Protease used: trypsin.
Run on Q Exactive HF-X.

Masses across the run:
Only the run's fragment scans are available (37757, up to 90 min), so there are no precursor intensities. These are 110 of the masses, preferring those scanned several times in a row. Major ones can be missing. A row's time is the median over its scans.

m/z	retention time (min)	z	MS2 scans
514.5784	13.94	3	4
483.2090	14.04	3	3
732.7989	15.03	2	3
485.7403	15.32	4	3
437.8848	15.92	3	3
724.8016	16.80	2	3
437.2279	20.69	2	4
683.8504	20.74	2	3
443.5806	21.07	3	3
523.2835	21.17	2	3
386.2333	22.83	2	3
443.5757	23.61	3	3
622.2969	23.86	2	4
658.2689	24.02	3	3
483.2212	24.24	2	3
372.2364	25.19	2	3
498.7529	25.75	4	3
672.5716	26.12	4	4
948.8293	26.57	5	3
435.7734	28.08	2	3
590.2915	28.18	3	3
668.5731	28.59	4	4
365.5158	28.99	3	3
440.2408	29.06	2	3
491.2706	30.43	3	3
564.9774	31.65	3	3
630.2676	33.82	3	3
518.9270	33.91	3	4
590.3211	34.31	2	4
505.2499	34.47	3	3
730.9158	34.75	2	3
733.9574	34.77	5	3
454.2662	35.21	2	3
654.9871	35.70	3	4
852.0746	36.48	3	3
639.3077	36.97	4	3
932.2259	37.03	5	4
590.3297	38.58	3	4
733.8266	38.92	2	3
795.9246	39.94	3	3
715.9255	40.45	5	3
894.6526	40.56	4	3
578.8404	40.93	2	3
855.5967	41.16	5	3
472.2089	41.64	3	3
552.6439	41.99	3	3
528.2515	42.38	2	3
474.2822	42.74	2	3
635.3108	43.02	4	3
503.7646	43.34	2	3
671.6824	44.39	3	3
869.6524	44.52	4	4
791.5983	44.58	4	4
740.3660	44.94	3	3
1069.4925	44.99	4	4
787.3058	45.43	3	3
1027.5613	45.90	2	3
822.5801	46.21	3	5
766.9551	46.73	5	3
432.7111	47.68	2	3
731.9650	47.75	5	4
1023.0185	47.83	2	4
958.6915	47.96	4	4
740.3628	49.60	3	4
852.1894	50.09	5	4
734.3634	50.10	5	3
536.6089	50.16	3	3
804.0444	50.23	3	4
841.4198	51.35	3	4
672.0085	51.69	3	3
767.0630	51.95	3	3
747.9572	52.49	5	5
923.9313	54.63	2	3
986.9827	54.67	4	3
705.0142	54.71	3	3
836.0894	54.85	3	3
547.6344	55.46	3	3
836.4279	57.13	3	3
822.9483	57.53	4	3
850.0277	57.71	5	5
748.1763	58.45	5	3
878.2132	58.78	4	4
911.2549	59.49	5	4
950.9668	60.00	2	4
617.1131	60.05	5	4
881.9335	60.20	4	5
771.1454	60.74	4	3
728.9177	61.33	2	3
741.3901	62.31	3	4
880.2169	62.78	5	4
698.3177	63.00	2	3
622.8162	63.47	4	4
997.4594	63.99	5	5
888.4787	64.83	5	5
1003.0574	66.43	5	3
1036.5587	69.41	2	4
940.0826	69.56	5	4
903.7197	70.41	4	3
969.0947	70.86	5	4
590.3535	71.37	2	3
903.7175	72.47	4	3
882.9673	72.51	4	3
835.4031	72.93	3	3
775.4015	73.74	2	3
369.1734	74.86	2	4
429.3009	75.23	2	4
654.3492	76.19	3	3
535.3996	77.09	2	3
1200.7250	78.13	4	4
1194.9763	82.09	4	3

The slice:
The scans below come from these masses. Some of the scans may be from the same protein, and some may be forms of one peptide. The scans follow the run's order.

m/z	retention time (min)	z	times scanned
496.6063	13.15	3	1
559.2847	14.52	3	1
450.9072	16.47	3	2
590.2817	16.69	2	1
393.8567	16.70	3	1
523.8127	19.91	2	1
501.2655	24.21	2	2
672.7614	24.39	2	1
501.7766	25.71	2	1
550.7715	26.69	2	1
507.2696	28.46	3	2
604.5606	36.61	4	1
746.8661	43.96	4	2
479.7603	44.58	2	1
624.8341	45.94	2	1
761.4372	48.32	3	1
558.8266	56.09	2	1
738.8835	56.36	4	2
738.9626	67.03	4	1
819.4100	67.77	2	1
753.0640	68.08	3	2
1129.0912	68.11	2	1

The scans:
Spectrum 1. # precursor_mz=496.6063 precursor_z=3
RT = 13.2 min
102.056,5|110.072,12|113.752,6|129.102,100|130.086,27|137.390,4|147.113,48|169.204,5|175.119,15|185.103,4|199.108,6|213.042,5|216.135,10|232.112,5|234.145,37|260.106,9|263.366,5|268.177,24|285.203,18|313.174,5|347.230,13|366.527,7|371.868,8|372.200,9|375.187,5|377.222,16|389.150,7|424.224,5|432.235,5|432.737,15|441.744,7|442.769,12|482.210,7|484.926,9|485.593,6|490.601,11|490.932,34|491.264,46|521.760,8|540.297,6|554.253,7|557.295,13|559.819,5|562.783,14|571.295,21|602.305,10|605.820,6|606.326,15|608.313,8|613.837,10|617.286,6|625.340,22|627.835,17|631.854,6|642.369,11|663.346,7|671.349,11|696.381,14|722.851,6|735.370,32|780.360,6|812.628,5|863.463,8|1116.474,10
Ion assignments: 102.06 [imm E], 129.10 [y1-H2O], 130.09 [y1-NH3], 147.11 [y1], 216.14 [y2-H2O], 232.11 [C(cam)V-CO internal], 234.15 [y2], 260.11 [C(cam)V internal], 268.18 [b2-NH3], 285.20 [b2], 313.17 [b5++], 347.23 [y3], 377.22 [b6++], 389.15 [EC(cam)V internal], 432.24 [y7++], 432.74 [b7-H2O++], 441.74 [b7++], 490.60 [prec-H2O+++], 490.93 [prec-NH3+++], 491.26 [prec-NH3+++ 13C], 521.76 [b8++], 562.78 [b9-NH3++], 571.30 [b9++], 602.31 [y10++], 606.33 [y5], 608.31 [b5-NH3], 625.34 [b5], 627.84 [b10++], 671.35 [b11++], 735.37 [y6], 863.46 [y7]
First choice: KRPNEKEC(cam)VLSK (confidence 0.99)

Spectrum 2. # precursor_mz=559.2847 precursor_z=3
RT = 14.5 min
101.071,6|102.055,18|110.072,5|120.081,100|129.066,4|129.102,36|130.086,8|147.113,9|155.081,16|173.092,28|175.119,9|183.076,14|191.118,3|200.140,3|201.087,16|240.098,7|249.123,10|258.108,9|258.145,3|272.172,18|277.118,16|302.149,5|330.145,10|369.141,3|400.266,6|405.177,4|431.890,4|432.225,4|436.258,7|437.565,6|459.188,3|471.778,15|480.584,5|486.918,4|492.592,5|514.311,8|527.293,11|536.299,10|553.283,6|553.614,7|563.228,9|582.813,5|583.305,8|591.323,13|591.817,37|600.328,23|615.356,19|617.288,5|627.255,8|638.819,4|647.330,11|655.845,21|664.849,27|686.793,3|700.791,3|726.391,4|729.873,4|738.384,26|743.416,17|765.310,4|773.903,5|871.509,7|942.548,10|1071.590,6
Ion assignments: 101.07 [imm Q], 102.06 [a1], 120.08 [imm F], 173.09 [a2], 175.12 [y1], 183.08 [b2-H2O], 200.14 [AK internal], 201.09 [b2], 240.10 [EQ-H2O internal], 249.12 [FE-CO internal], 258.11 [EQ internal], 272.17 [y2], 277.12 [FE internal], 330.15 [b3-H2O], 400.27 [y3], 405.18 [FEQ internal], 436.26 [y7++], 459.19 [b4-H2O], 471.78 [y8++], 492.59 [y12+++], 514.31 [y4], 527.29 [y9-H2O++], 536.30 [y9++], 553.28 [prec-H2O+++], 553.61 [prec-NH3+++], 591.32 [y10-H2O++], 591.82 [y10-NH3++], 600.33 [y10++], 615.36 [y5], 655.85 [y11-H2O++], 664.85 [y11++], 726.39 [y6-NH3], 729.87 [y12-NH3++], 738.38 [y12++], 743.42 [y6], 773.90 [y13++], 871.51 [y7], 942.55 [y8], 1071.59 [y9]
First choice: EAFEQEAKQTNKPR (confidence 0.99)

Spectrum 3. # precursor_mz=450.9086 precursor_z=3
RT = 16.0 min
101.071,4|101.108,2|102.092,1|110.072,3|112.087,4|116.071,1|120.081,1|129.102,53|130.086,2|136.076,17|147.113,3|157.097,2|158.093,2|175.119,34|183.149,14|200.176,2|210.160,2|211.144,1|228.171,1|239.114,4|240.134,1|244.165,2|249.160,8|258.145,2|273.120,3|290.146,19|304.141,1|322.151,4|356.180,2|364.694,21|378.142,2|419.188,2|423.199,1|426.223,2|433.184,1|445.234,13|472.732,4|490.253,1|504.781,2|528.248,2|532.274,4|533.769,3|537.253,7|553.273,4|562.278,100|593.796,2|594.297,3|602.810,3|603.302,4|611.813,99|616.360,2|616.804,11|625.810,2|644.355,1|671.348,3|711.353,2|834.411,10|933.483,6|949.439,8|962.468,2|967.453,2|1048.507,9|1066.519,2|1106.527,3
Ion assignments: 101.07 [imm Q], 101.11 [a1], 112.09 [imm R-NH3], 129.10 [VG-CO internal], 136.08 [imm Y], 157.10 [VG internal], 158.09 [y1-NH3], 175.12 [y1], 200.18 [a2], 210.16 [b2-H2O], 211.14 [b2-NH3], 228.17 [b2], 273.12 [y2-NH3], 290.15 [y2], 356.18 [y8+++], 419.19 [y3], 426.22 [y6++], 445.23 [prec-NH3+++], 490.25 [y7++], 532.27 [y4], 533.77 [y8++], 553.27 [y9-H2O++], 562.28 [y9++], 602.81 [y10-H2O++], 603.30 [y10-NH3++], 611.81 [y10++], 671.35 [y5-NH3], 834.41 [y6-NH3], 962.47 [y7-NH3], 1066.52 [y8], 1106.53 [y9-NH3]
First choice: KVGSQYRLEDR (confidence 0.99)

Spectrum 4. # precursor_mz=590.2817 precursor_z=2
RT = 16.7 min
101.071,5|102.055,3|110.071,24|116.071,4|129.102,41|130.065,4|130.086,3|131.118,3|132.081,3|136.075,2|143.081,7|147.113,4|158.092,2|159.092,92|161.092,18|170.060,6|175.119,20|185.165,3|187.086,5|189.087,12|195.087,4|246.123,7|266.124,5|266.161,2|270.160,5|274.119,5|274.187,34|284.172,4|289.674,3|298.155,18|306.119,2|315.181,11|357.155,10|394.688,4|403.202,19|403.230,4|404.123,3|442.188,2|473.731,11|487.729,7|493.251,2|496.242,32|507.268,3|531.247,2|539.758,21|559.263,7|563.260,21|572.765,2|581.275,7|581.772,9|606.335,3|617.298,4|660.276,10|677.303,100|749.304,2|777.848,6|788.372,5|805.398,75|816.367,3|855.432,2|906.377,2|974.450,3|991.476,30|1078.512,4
Ion assignments: 102.06 [imm E], 158.09 [y1-NH3], 159.09 [imm W], 161.09 [a2], 175.12 [y1], 189.09 [b2], 246.12 [SW-CO internal], 274.12 [SW internal], 274.19 [y2], 315.18 [WK internal], 357.16 [b3-H2O], 394.69 [y6-NH3++], 403.20 [y6++], 403.23 [y3], 404.12 [NC(cam)E internal], 487.73 [y7-NH3++], 496.24 [y7++], 531.25 [y8-NH3++], 539.76 [y8++], 563.26 [y4], 581.28 [prec-H2O++], 581.77 [prec-NH3++], 617.30 [b5], 660.28 [y5-NH3], 677.30 [y5], 788.37 [y6-NH3], 805.40 [y6], 906.38 [b7], 974.45 [y7-NH3], 991.48 [y7], 1078.51 [y8]
First choice: TSWKNC(cam)EVR (confidence 0.99)

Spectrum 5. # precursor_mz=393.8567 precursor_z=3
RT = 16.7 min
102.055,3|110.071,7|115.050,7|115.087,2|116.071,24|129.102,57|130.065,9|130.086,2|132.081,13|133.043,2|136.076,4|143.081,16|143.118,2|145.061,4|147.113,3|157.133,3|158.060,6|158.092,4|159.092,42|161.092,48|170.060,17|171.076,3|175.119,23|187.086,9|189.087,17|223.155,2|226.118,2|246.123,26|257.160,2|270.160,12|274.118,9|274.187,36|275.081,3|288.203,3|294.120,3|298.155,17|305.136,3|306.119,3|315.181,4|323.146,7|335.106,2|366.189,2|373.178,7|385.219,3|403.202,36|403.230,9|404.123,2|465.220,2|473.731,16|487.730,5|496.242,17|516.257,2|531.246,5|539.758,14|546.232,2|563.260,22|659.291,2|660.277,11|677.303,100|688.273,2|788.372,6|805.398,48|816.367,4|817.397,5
The same neutral mass as scan 4, in a different charge state and at about the same time. Shared peaks include scan 4's y2, y3, y4, y5, y6, y6++, y7++ and y8++.
Ion assignments: 102.06 [imm E], 133.04 [imm C(cam)], 158.09 [y1-NH3], 159.09 [imm W], 161.09 [a2], 171.08 [b2-H2O], 175.12 [y1], 189.09 [b2], 246.12 [SW-CO internal], 257.16 [y2-NH3], 274.12 [SW internal], 274.19 [y2], 275.08 [NC(cam) internal], 315.18 [WK internal], 385.22 [y3-H2O], 403.20 [y6++], 403.23 [y3], 404.12 [NC(cam)E internal], 487.73 [y7-NH3++], 496.24 [y7++], 516.26 [SWKN internal], 531.25 [y8-NH3++], 539.76 [y8++], 546.23 [y4-NH3], 563.26 [y4], 659.29 [y5-H2O], 660.28 [y5-NH3], 677.30 [y5], 788.37 [y6-NH3], 805.40 [y6]
First choice: TSWKNC(cam)EVR (confidence 0.99)

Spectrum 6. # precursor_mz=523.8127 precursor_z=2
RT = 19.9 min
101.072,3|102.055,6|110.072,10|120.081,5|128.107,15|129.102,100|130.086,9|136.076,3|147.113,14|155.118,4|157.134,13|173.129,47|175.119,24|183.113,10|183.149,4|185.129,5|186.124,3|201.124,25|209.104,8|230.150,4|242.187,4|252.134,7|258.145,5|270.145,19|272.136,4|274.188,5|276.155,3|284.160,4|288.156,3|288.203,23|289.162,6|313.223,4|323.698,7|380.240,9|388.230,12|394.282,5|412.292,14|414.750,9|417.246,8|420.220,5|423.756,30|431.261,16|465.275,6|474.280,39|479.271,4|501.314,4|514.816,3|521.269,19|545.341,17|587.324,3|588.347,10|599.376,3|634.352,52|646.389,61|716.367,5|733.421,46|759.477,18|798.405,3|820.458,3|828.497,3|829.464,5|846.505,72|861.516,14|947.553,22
Ion assignments: 102.06 [imm E], 173.13 [a2], 175.12 [y1], 183.11 [b2-H2O], 201.12 [b2], 230.15 [TK internal], 258.15 [KE internal], 270.15 [b3-H2O], 288.16 [b3], 288.20 [y2], 323.70 [y5++], 380.24 [y6++], 414.75 [y7-H2O++], 417.25 [y3], 423.76 [y7++], 465.28 [y8-H2O++], 474.28 [y8++], 545.34 [y4], 646.39 [y5], 759.48 [y6], 828.50 [y7-H2O], 846.51 [y7], 947.55 [y8]
First choice: VTSITKELR (confidence 0.99)

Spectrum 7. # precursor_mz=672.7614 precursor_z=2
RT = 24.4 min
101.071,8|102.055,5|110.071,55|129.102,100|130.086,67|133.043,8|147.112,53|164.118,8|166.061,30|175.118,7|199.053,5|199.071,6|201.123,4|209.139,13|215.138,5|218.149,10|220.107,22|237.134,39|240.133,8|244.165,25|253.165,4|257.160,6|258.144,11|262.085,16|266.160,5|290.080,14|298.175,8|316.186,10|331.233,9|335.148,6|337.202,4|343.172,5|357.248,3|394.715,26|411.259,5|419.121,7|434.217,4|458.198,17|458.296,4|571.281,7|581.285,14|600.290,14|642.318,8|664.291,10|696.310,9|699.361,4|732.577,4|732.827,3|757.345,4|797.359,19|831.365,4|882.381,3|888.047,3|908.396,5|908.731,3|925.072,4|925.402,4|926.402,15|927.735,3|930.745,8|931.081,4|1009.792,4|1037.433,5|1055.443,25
Ion assignments: 102.06 [imm E], 133.04 [a1], 175.12 [y1], 262.09 [a2], 290.08 [b2], 335.15 [y2], 419.12 [b3], 434.22 [y3], 581.29 [y4], 696.31 [y5], 797.36 [y6], 908.40 [y7-H2O], 926.40 [y7], 1037.43 [y8-H2O], 1055.44 [y8]
First choice: C(cam)EEETDFVC(cam)R (confidence 0.99)

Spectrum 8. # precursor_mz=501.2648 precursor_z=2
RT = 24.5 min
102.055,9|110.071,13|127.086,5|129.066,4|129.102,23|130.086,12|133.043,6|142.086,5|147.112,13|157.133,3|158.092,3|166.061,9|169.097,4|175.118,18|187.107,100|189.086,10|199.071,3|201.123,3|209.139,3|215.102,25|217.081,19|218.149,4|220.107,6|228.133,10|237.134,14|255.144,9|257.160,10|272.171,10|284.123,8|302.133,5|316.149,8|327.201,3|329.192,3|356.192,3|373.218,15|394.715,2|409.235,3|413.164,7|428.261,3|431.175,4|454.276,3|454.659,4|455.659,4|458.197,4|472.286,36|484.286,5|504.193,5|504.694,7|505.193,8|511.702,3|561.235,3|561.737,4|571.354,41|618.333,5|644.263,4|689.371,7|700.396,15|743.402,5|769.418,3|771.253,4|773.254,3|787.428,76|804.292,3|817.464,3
Ion assignments: 102.06 [imm E], 158.09 [y1-NH3], 175.12 [y1], 187.11 [a2], 189.09 [SE-CO internal], 199.07 [SE-H2O internal], 201.12 [VT internal], 215.10 [b2], 217.08 [SE internal], 228.13 [y4-NH3++], 255.14 [y2-NH3], 272.17 [y2], 284.12 [b3-H2O], 302.13 [b3], 316.15 [VSE internal], 356.19 [y3-NH3], 373.22 [y3], 413.16 [b4-H2O], 431.18 [b4], 454.28 [y4-H2O], 472.29 [y4], 571.35 [y5], 700.40 [y6], 769.42 [y7-H2O], 787.43 [y7]
First choice: DVSEVVTPR (confidence 0.99)

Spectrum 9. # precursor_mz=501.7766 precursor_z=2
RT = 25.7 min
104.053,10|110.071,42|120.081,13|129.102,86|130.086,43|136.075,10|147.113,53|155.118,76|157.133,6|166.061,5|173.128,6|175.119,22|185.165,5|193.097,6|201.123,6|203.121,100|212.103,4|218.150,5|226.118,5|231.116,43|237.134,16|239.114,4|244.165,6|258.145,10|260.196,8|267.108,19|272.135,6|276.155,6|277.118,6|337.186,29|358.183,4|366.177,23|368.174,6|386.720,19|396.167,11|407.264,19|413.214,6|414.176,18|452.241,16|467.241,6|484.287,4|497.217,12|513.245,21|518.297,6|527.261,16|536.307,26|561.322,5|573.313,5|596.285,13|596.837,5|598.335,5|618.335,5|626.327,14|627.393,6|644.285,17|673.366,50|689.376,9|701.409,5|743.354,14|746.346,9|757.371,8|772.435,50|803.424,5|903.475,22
Ion assignments: 104.05 [imm M], 110.07 [imm H], 120.08 [imm F], 129.10 [y1-H2O], 130.09 [y1-NH3], 147.11 [y1], 203.12 [a2], 231.12 [b2], 237.13 [VH internal], 239.11 [HE-CO internal], 260.20 [y2], 267.11 [HE internal], 277.12 [EF internal], 337.19 [y5++], 366.18 [VHE internal], 368.17 [MVH internal], 386.72 [y6++], 396.17 [HEF-H2O internal], 407.26 [y3], 414.18 [HEF internal], 452.24 [y7++], 467.24 [b4], 497.22 [MVHE internal], 513.25 [VHEF internal], 518.30 [y4-H2O], 527.26 [HEFI internal], 536.31 [y4], 596.29 [b5], 673.37 [y5], 743.35 [b6], 772.44 [y6], 903.48 [y7]
First choice: VMVHEFIK (confidence 0.99)

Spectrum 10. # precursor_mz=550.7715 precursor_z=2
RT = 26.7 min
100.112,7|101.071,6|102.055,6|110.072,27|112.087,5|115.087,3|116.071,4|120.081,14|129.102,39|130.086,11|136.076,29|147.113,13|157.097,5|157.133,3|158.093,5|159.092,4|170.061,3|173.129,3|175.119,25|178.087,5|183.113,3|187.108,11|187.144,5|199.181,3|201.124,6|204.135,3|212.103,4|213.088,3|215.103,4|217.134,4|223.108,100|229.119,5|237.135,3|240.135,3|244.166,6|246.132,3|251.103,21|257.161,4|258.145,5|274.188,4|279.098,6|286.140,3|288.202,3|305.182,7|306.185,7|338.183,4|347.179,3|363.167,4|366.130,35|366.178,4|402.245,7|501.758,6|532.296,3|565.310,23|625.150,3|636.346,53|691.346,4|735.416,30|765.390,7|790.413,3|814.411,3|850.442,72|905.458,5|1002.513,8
Ion assignments: 101.07 [imm Q], 112.09 [imm R-NH3], 136.08 [imm Y], 158.09 [y1-NH3], 175.12 [y1], 187.11 [DV-CO internal], 215.10 [DV internal], 223.11 [a2], 251.10 [b2], 257.16 [y2-NH3], 274.19 [y2], 279.10 [YD internal], 286.14 [DVA internal], 363.17 [AYQ internal], 366.13 [b3], 402.25 [y3], 565.31 [y4], 636.35 [y5], 735.42 [y6], 850.44 [y7]
First choice: SYDVAYQVR (confidence 0.99)

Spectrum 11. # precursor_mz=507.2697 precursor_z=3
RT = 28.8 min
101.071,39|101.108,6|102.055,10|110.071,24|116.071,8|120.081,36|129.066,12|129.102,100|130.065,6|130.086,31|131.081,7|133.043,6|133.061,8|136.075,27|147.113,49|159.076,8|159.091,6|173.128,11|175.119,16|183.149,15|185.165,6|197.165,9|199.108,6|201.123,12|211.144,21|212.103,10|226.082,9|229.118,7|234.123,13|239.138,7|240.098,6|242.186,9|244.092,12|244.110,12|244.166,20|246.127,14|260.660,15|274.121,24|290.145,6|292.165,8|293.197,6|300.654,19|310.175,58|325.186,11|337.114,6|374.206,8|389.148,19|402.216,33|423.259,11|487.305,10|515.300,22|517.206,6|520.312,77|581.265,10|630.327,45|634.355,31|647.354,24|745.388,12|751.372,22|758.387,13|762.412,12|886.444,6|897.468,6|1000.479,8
Ion assignments: 101.07 [imm Q], 101.11 [a1], 129.10 [y1-H2O], 130.09 [y1-NH3], 133.04 [imm C(cam)], 136.08 [imm Y], 147.11 [y1], 183.15 [PL-CO internal], 201.12 [LD-CO internal], 211.14 [PL internal], 212.10 [NP internal], 229.12 [LD internal], 242.19 [b2], 244.09 [DQ internal], 246.13 [IC(cam)-CO internal], 260.66 [y4++], 274.12 [IC(cam) internal], 292.17 [y2-H2O], 310.18 [y2], 325.19 [NPL internal], 374.21 [PLY internal], 389.15 [C(cam)LD internal], 402.22 [b3], 423.26 [y3], 487.31 [a4], 515.30 [b4], 517.21 [C(cam)LDQ internal], 520.31 [y4], 630.33 [b5], 634.36 [y5], 745.39 [y6-NH3], 758.39 [b6], 762.41 [y6], 886.44 [b7], 1000.48 [b8]
First choice: KIC(cam)LDQQNPLYK (confidence 0.99)

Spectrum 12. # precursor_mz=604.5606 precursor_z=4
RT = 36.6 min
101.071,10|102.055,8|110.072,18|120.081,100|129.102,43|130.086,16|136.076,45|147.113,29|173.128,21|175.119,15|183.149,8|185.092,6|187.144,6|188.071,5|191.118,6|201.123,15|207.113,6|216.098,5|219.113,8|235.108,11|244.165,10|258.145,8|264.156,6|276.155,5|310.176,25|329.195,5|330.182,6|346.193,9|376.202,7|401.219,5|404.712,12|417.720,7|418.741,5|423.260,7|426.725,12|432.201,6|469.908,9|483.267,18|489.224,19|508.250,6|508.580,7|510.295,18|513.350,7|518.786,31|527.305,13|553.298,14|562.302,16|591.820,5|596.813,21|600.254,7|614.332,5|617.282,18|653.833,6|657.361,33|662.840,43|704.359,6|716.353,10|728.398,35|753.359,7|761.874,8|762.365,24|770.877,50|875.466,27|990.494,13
Ion assignments: 110.07 [imm H], 120.08 [imm F], 129.10 [y1-H2O], 130.09 [y1-NH3], 136.08 [imm Y], 147.11 [y1], 173.13 [SL-CO internal], 191.12 [FA-CO internal], 201.12 [SL internal], 207.11 [FS-CO internal], 216.10 [NT internal], 219.11 [FA internal], 235.11 [FS internal], 264.16 [b4++], 310.18 [y2], 346.19 [b9+++], 376.20 [b6++], 417.72 [b7-H2O++], 423.26 [y3], 426.73 [b7++], 483.27 [b8++], 510.30 [y4], 518.79 [b9++], 527.31 [b4], 553.30 [b10-H2O++], 562.30 [b10++], 596.81 [b11-H2O++], 614.33 [b5], 653.83 [b12-H2O++], 657.36 [y5], 662.84 [b12++], 704.36 [b13-H2O++], 728.40 [y6], 761.87 [b14-H2O++], 762.37 [b14-NH3++], 770.88 [b14++], 875.47 [y7], 990.49 [y8]
First choice: RRVDSHTLASSNTDFAFSLYK (confidence 0.90)

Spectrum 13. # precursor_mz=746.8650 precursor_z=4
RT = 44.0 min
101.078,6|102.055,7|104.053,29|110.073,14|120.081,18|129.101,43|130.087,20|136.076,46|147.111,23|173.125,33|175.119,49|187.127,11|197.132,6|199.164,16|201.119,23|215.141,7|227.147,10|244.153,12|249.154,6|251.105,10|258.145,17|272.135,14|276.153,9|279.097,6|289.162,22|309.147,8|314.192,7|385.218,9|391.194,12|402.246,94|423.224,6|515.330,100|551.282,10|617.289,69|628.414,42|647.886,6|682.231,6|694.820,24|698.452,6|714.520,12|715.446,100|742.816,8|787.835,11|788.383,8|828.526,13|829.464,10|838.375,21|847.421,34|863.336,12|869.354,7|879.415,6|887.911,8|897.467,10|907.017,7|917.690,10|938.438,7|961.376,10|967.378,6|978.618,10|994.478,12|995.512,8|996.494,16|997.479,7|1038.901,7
Ion assignments: 102.06 [imm E], 110.07 [imm H], 120.08 [imm F], 136.08 [imm Y], 175.12 [y1], 215.14 [b2], 258.15 [VTG internal], 694.82 [y10++], 838.38 [y13++], 847.42 [y6], 879.42 [b8-H2O], 887.91 [y14++], 938.44 [y15++], 996.49 [b9]
First choice: LTESEHTVVLTVTGEPC(cam)HFPFQYHR (confidence 0.90)

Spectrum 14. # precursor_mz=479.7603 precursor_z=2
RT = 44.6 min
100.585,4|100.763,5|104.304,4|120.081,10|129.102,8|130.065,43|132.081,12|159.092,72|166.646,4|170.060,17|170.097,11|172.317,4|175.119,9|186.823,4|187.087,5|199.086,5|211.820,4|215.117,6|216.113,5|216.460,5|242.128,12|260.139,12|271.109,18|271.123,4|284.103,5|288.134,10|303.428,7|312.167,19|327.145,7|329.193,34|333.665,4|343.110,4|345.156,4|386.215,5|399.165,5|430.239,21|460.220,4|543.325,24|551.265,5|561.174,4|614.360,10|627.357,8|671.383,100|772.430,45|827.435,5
Ion assignments: 159.09 [imm W], 175.12 [y1], 260.14 [a2], 288.13 [b2], 312.17 [y3-NH3], 327.15 [b3-H2O], 329.19 [y3], 345.16 [b3], 430.24 [y4], 543.33 [y5], 614.36 [y6], 671.38 [y7], 772.43 [y8]
First choice: WTGALTPGR (confidence 0.99)

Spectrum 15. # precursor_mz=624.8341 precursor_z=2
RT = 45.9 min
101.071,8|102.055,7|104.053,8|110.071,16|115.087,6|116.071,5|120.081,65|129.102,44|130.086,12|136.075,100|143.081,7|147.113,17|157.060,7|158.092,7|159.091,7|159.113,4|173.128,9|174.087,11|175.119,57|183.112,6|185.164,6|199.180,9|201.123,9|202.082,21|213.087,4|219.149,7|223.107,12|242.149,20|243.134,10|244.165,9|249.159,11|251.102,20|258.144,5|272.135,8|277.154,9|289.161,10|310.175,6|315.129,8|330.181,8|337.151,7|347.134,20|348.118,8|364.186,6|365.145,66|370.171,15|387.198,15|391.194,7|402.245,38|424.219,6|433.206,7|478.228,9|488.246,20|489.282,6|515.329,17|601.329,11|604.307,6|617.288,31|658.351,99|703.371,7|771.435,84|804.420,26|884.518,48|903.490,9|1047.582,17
Ion assignments: 136.08 [imm Y], 158.09 [y1-NH3], 174.09 [a2], 175.12 [y1], 202.08 [b2], 213.09 [PD internal], 223.11 [SY-CO internal], 249.16 [YL-CO internal], 251.10 [SY internal], 272.14 [y2-H2O], 277.15 [YL internal], 337.15 [a3], 347.13 [b3-H2O], 348.12 [b3-NH3], 364.19 [SYL internal], 365.15 [b3], 370.17 [y3-NH3], 387.20 [y3], 478.23 [b4], 488.25 [y4], 601.33 [y5], 658.35 [y6], 771.44 [y7], 884.52 [y8], 1047.58 [y9]
First choice: NSYLLGLTPDR (confidence 0.99)

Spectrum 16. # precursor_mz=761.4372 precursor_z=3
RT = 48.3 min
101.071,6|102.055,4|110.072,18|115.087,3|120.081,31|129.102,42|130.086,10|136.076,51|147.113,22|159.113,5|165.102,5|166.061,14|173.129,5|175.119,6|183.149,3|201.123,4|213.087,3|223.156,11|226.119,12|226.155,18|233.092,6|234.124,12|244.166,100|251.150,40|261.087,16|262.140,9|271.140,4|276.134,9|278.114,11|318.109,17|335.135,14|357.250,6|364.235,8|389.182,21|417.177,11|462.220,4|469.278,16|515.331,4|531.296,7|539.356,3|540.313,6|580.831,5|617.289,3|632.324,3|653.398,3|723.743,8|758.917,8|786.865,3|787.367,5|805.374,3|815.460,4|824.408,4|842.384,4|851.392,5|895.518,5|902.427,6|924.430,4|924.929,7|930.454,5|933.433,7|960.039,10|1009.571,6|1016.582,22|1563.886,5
Ion assignments: 101.07 [imm Q], 102.06 [imm E], 110.07 [imm H], 129.10 [y1-H2O], 130.09 [y1-NH3], 147.11 [y1], 223.16 [a2], 226.12 [PQ internal], 226.16 [y2-H2O], 244.17 [y2], 251.15 [b2], 364.24 [b3], 469.28 [y4], 531.30 [b9++], 540.31 [y5], 580.83 [b10++], 653.40 [y6], 723.74 [y20+++], 758.92 [b14++], 815.46 [b15++], 895.52 [y17++], 960.04 [y18++], 1009.57 [y10], 1016.58 [y19++]
First choice: LHLEGNRLQVLGEGLLAPQPK (confidence 0.99)

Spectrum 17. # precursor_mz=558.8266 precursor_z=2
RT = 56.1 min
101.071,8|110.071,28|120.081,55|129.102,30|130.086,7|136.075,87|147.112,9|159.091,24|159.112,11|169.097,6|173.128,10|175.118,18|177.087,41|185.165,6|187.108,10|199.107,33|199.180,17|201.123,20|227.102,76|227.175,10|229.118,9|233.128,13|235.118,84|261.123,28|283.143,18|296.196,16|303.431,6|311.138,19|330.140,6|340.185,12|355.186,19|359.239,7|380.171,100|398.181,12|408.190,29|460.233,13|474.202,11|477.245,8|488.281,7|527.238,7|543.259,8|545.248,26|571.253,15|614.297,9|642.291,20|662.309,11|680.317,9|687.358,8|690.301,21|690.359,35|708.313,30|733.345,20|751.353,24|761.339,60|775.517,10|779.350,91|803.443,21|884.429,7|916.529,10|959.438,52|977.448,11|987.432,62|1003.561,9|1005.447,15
Ion assignments: 173.13 [a2], 175.12 [y1], 201.12 [b2], 296.20 [b3-H2O], 359.24 [y3], 488.28 [y4], 690.36 [y6], 803.44 [y7], 916.53 [y8], 1003.56 [y9]
First choice: LSLLMAEALR (confidence 0.90)

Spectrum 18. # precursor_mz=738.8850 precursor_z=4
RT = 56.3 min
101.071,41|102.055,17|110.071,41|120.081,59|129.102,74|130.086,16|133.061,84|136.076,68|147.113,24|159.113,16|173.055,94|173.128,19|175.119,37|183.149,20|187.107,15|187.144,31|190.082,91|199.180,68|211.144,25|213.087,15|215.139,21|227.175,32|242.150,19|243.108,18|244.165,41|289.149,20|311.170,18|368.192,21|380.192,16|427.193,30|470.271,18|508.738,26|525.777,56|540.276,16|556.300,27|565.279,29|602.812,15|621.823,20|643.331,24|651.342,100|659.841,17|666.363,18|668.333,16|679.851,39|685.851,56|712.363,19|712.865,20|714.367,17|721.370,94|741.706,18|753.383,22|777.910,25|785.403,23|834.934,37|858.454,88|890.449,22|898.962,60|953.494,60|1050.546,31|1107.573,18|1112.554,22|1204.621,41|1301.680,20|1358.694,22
Ion assignments: 101.07 [imm Q], 102.06 [a1], 110.07 [imm H], 120.08 [imm F], 133.06 [y1], 159.11 [SV-CO internal], 173.06 [y2-NH3], 187.11 [SV internal], 190.08 [y2], 199.18 [LL-CO internal], 215.14 [a2], 227.18 [LL internal], 242.15 [LQ internal], 243.11 [NQ internal], 289.15 [y3], 380.19 [b3], 427.19 [NQPS internal], 508.74 [b8++], 540.28 [PSNQL internal], 565.28 [b9++], 621.82 [b10++], 668.33 [PSNQLQ internal], 685.85 [b11++], 712.36 [b12-H2O++], 712.87 [b12-H2O++ 13C], 721.37 [b12++], 741.71 [b19+++], 777.91 [b13++], 834.93 [b14++], 890.45 [b15-NH3++], 898.96 [b15++]
First choice: EIHHSFQHLLQALNQPSNQLQLSVGN (confidence 0.99)

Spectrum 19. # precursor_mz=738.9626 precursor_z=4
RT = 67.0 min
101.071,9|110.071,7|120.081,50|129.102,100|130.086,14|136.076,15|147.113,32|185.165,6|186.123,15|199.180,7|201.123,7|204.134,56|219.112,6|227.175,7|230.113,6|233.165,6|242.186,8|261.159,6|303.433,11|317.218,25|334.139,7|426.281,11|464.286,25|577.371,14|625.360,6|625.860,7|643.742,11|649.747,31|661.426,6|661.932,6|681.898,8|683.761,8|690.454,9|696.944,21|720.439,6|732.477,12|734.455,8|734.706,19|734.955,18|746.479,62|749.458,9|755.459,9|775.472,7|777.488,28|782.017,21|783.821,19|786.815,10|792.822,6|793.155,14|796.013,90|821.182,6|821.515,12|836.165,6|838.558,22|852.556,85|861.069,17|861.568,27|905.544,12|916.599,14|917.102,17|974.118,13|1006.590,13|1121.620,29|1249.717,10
Ion assignments: 101.07 [imm Q], 120.08 [imm F], 129.10 [y1-H2O], 130.09 [y1-NH3], 147.11 [y1], 186.12 [y2-H2O], 199.18 [a2], 201.12 [SI internal], 204.13 [y2], 227.18 [b2], 230.11 [TQ internal], 233.17 [b4-NH3++], 242.19 [LK internal], 261.16 [FL internal], 317.22 [y3], 426.28 [b7++], 464.29 [y4], 577.37 [y5], 625.36 [y11++], 625.86 [y11++ 13C], 649.75 [b17+++], 661.43 [b11++], 661.93 [b11++ 13C], 681.90 [y12++], 690.45 [y6], 696.94 [b12++], 734.46 [prec-H2O++++], 734.71 [prec-NH3++++], 734.96 [prec-NH3++++ 13C], 746.48 [b13++], 777.49 [y7], 792.82 [b21+++], 793.16 [b21+++ 13C], 796.01 [b14++], 852.56 [b15++], 905.54 [y8], 916.60 [b16++], 917.10 [b16++ 13C], 974.12 [b17++], 1006.59 [y9], 1121.62 [y10], 1249.72 [y11]
First choice: IIVRVNRPFLIAVVLKDTQSIIFLGK (confidence 0.99)

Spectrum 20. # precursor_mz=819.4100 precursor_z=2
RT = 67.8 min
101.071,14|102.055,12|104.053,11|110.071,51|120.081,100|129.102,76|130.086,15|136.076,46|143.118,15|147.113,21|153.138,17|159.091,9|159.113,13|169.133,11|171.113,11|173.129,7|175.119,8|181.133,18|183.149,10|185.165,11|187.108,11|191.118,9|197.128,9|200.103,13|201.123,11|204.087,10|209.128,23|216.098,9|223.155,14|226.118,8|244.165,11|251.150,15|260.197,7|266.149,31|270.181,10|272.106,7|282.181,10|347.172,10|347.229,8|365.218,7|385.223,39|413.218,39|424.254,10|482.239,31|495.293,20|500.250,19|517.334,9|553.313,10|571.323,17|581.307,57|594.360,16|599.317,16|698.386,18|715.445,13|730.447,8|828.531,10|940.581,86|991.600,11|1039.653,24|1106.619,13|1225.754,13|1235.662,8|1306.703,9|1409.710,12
Ion assignments: 102.06 [imm E], 104.05 [imm M], 136.08 [imm Y], 175.12 [y1], 385.22 [y3-NH3], 715.45 [y6], 828.53 [y7], 991.60 [y8], 1106.62 [y9], 1235.66 [y10], 1306.70 [y11], 1409.71 [y12]
First choice: MPCAEDYLSLILNR (confidence 0.90)

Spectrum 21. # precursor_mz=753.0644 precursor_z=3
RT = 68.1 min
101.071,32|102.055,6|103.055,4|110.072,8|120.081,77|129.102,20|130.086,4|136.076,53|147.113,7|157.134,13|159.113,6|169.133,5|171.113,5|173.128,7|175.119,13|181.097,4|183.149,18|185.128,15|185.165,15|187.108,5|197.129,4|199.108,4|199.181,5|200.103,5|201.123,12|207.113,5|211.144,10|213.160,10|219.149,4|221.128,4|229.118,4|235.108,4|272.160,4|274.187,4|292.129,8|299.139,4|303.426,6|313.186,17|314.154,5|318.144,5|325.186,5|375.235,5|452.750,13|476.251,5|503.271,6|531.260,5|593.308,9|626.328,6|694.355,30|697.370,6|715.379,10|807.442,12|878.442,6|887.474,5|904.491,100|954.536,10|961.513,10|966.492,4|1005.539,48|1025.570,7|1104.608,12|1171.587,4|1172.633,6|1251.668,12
Ion assignments: 101.07 [imm Q], 120.08 [imm F], 136.08 [imm Y], 157.13 [a2], 171.11 [TP-CO internal], 173.13 [SL-CO internal], 175.12 [y1], 181.10 [TP-H2O internal], 183.15 [PL-CO internal], 185.13 [b2], 199.11 [TP internal], 201.12 [SL internal], 207.11 [AY-CO internal], 211.14 [PL internal], 235.11 [AY internal], 272.16 [SLA internal], 274.19 [y2], 292.13 [YQ internal], 313.19 [b3], 375.24 [y3], 452.75 [y8++], 476.25 [LAYQ internal], 503.27 [y9++], 531.26 [b5], 593.31 [y5], 626.33 [b6-H2O], 694.36 [y6], 697.37 [b7-H2O], 715.38 [b7], 807.44 [y7], 878.44 [b8], 887.47 [y8-NH3], 904.49 [y8], 1005.54 [y9], 1104.61 [y10], 1251.67 [y11]
First choice: ALQMSLAYQFVTPLTSMTVR (confidence 0.99)

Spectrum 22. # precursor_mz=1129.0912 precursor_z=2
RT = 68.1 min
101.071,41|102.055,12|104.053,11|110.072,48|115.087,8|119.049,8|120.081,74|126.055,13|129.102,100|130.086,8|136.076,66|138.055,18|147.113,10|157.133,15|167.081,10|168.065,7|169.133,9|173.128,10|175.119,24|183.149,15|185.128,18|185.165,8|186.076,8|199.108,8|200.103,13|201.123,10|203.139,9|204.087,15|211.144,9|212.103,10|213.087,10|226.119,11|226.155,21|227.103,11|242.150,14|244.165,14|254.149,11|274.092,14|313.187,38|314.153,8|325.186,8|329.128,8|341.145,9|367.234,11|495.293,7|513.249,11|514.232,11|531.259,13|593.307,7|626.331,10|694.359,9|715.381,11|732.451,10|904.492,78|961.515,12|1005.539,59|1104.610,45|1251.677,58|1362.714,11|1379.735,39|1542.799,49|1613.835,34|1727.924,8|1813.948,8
The same neutral mass as scan 21, in a different charge state and at about the same time. The peaks in common include scan 21's b7, y1, y5, y6, y8, y9, y10 and y11.
Ion assignments: 101.07 [imm Q], 104.05 [imm M], 120.08 [imm F], 136.08 [imm Y], 157.13 [a2], 173.13 [SL-CO internal], 175.12 [y1], 183.15 [PL-CO internal], 185.13 [b2], 199.11 [TP internal], 201.12 [SL internal], 211.14 [PL internal], 242.15 [LQ internal], 313.19 [b3], 513.25 [b5-H2O], 514.23 [b5-NH3], 531.26 [b5], 593.31 [y5], 694.36 [y6], 715.38 [b7], 904.49 [y8], 1005.54 [y9], 1104.61 [y10], 1251.68 [y11], 1362.71 [y12-NH3], 1379.74 [y12], 1542.80 [y13], 1613.84 [y14], 1813.95 [y16]
First choice: ALQMSLAYQFVTPLTSMTVR (confidence 0.99)

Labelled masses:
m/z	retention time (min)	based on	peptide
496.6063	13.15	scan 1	KRPNEKEC(cam)VLSK
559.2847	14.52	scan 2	EAFEQEAKQTNKPR
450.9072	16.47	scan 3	KVGSQYRLEDR
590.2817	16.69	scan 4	TSWKNC(cam)EVR
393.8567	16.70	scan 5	TSWKNC(cam)EVR
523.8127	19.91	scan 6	VTSITKELR
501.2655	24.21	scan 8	DVSEVVTPR
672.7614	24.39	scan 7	C(cam)EEETDFVC(cam)R
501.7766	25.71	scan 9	VMVHEFIK
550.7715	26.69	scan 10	SYDVAYQVR
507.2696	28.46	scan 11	KIC(cam)LDQQNPLYK
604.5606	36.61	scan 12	RRVDSHTLASSNTDFAFSLYK
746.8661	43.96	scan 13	LTESEHTVVLTVTGEPC(cam)HFPFQYHR
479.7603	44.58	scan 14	WTGALTPGR
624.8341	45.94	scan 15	NSYLLGLTPDR
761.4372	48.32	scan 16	LHLEGNRLQVLGEGLLAPQPK
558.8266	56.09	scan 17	LSLLMAEALR
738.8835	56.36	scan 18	EIHHSFQHLLQALNQPSNQLQLSVGN
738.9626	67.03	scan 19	IIVRVNRPFLIAVVLKDTQSIIFLGK
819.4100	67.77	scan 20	MPCAEDYLSLILNR
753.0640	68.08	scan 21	ALQMSLAYQFVTPLTSMTVR
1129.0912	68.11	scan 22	ALQMSLAYQFVTPLTSMTVR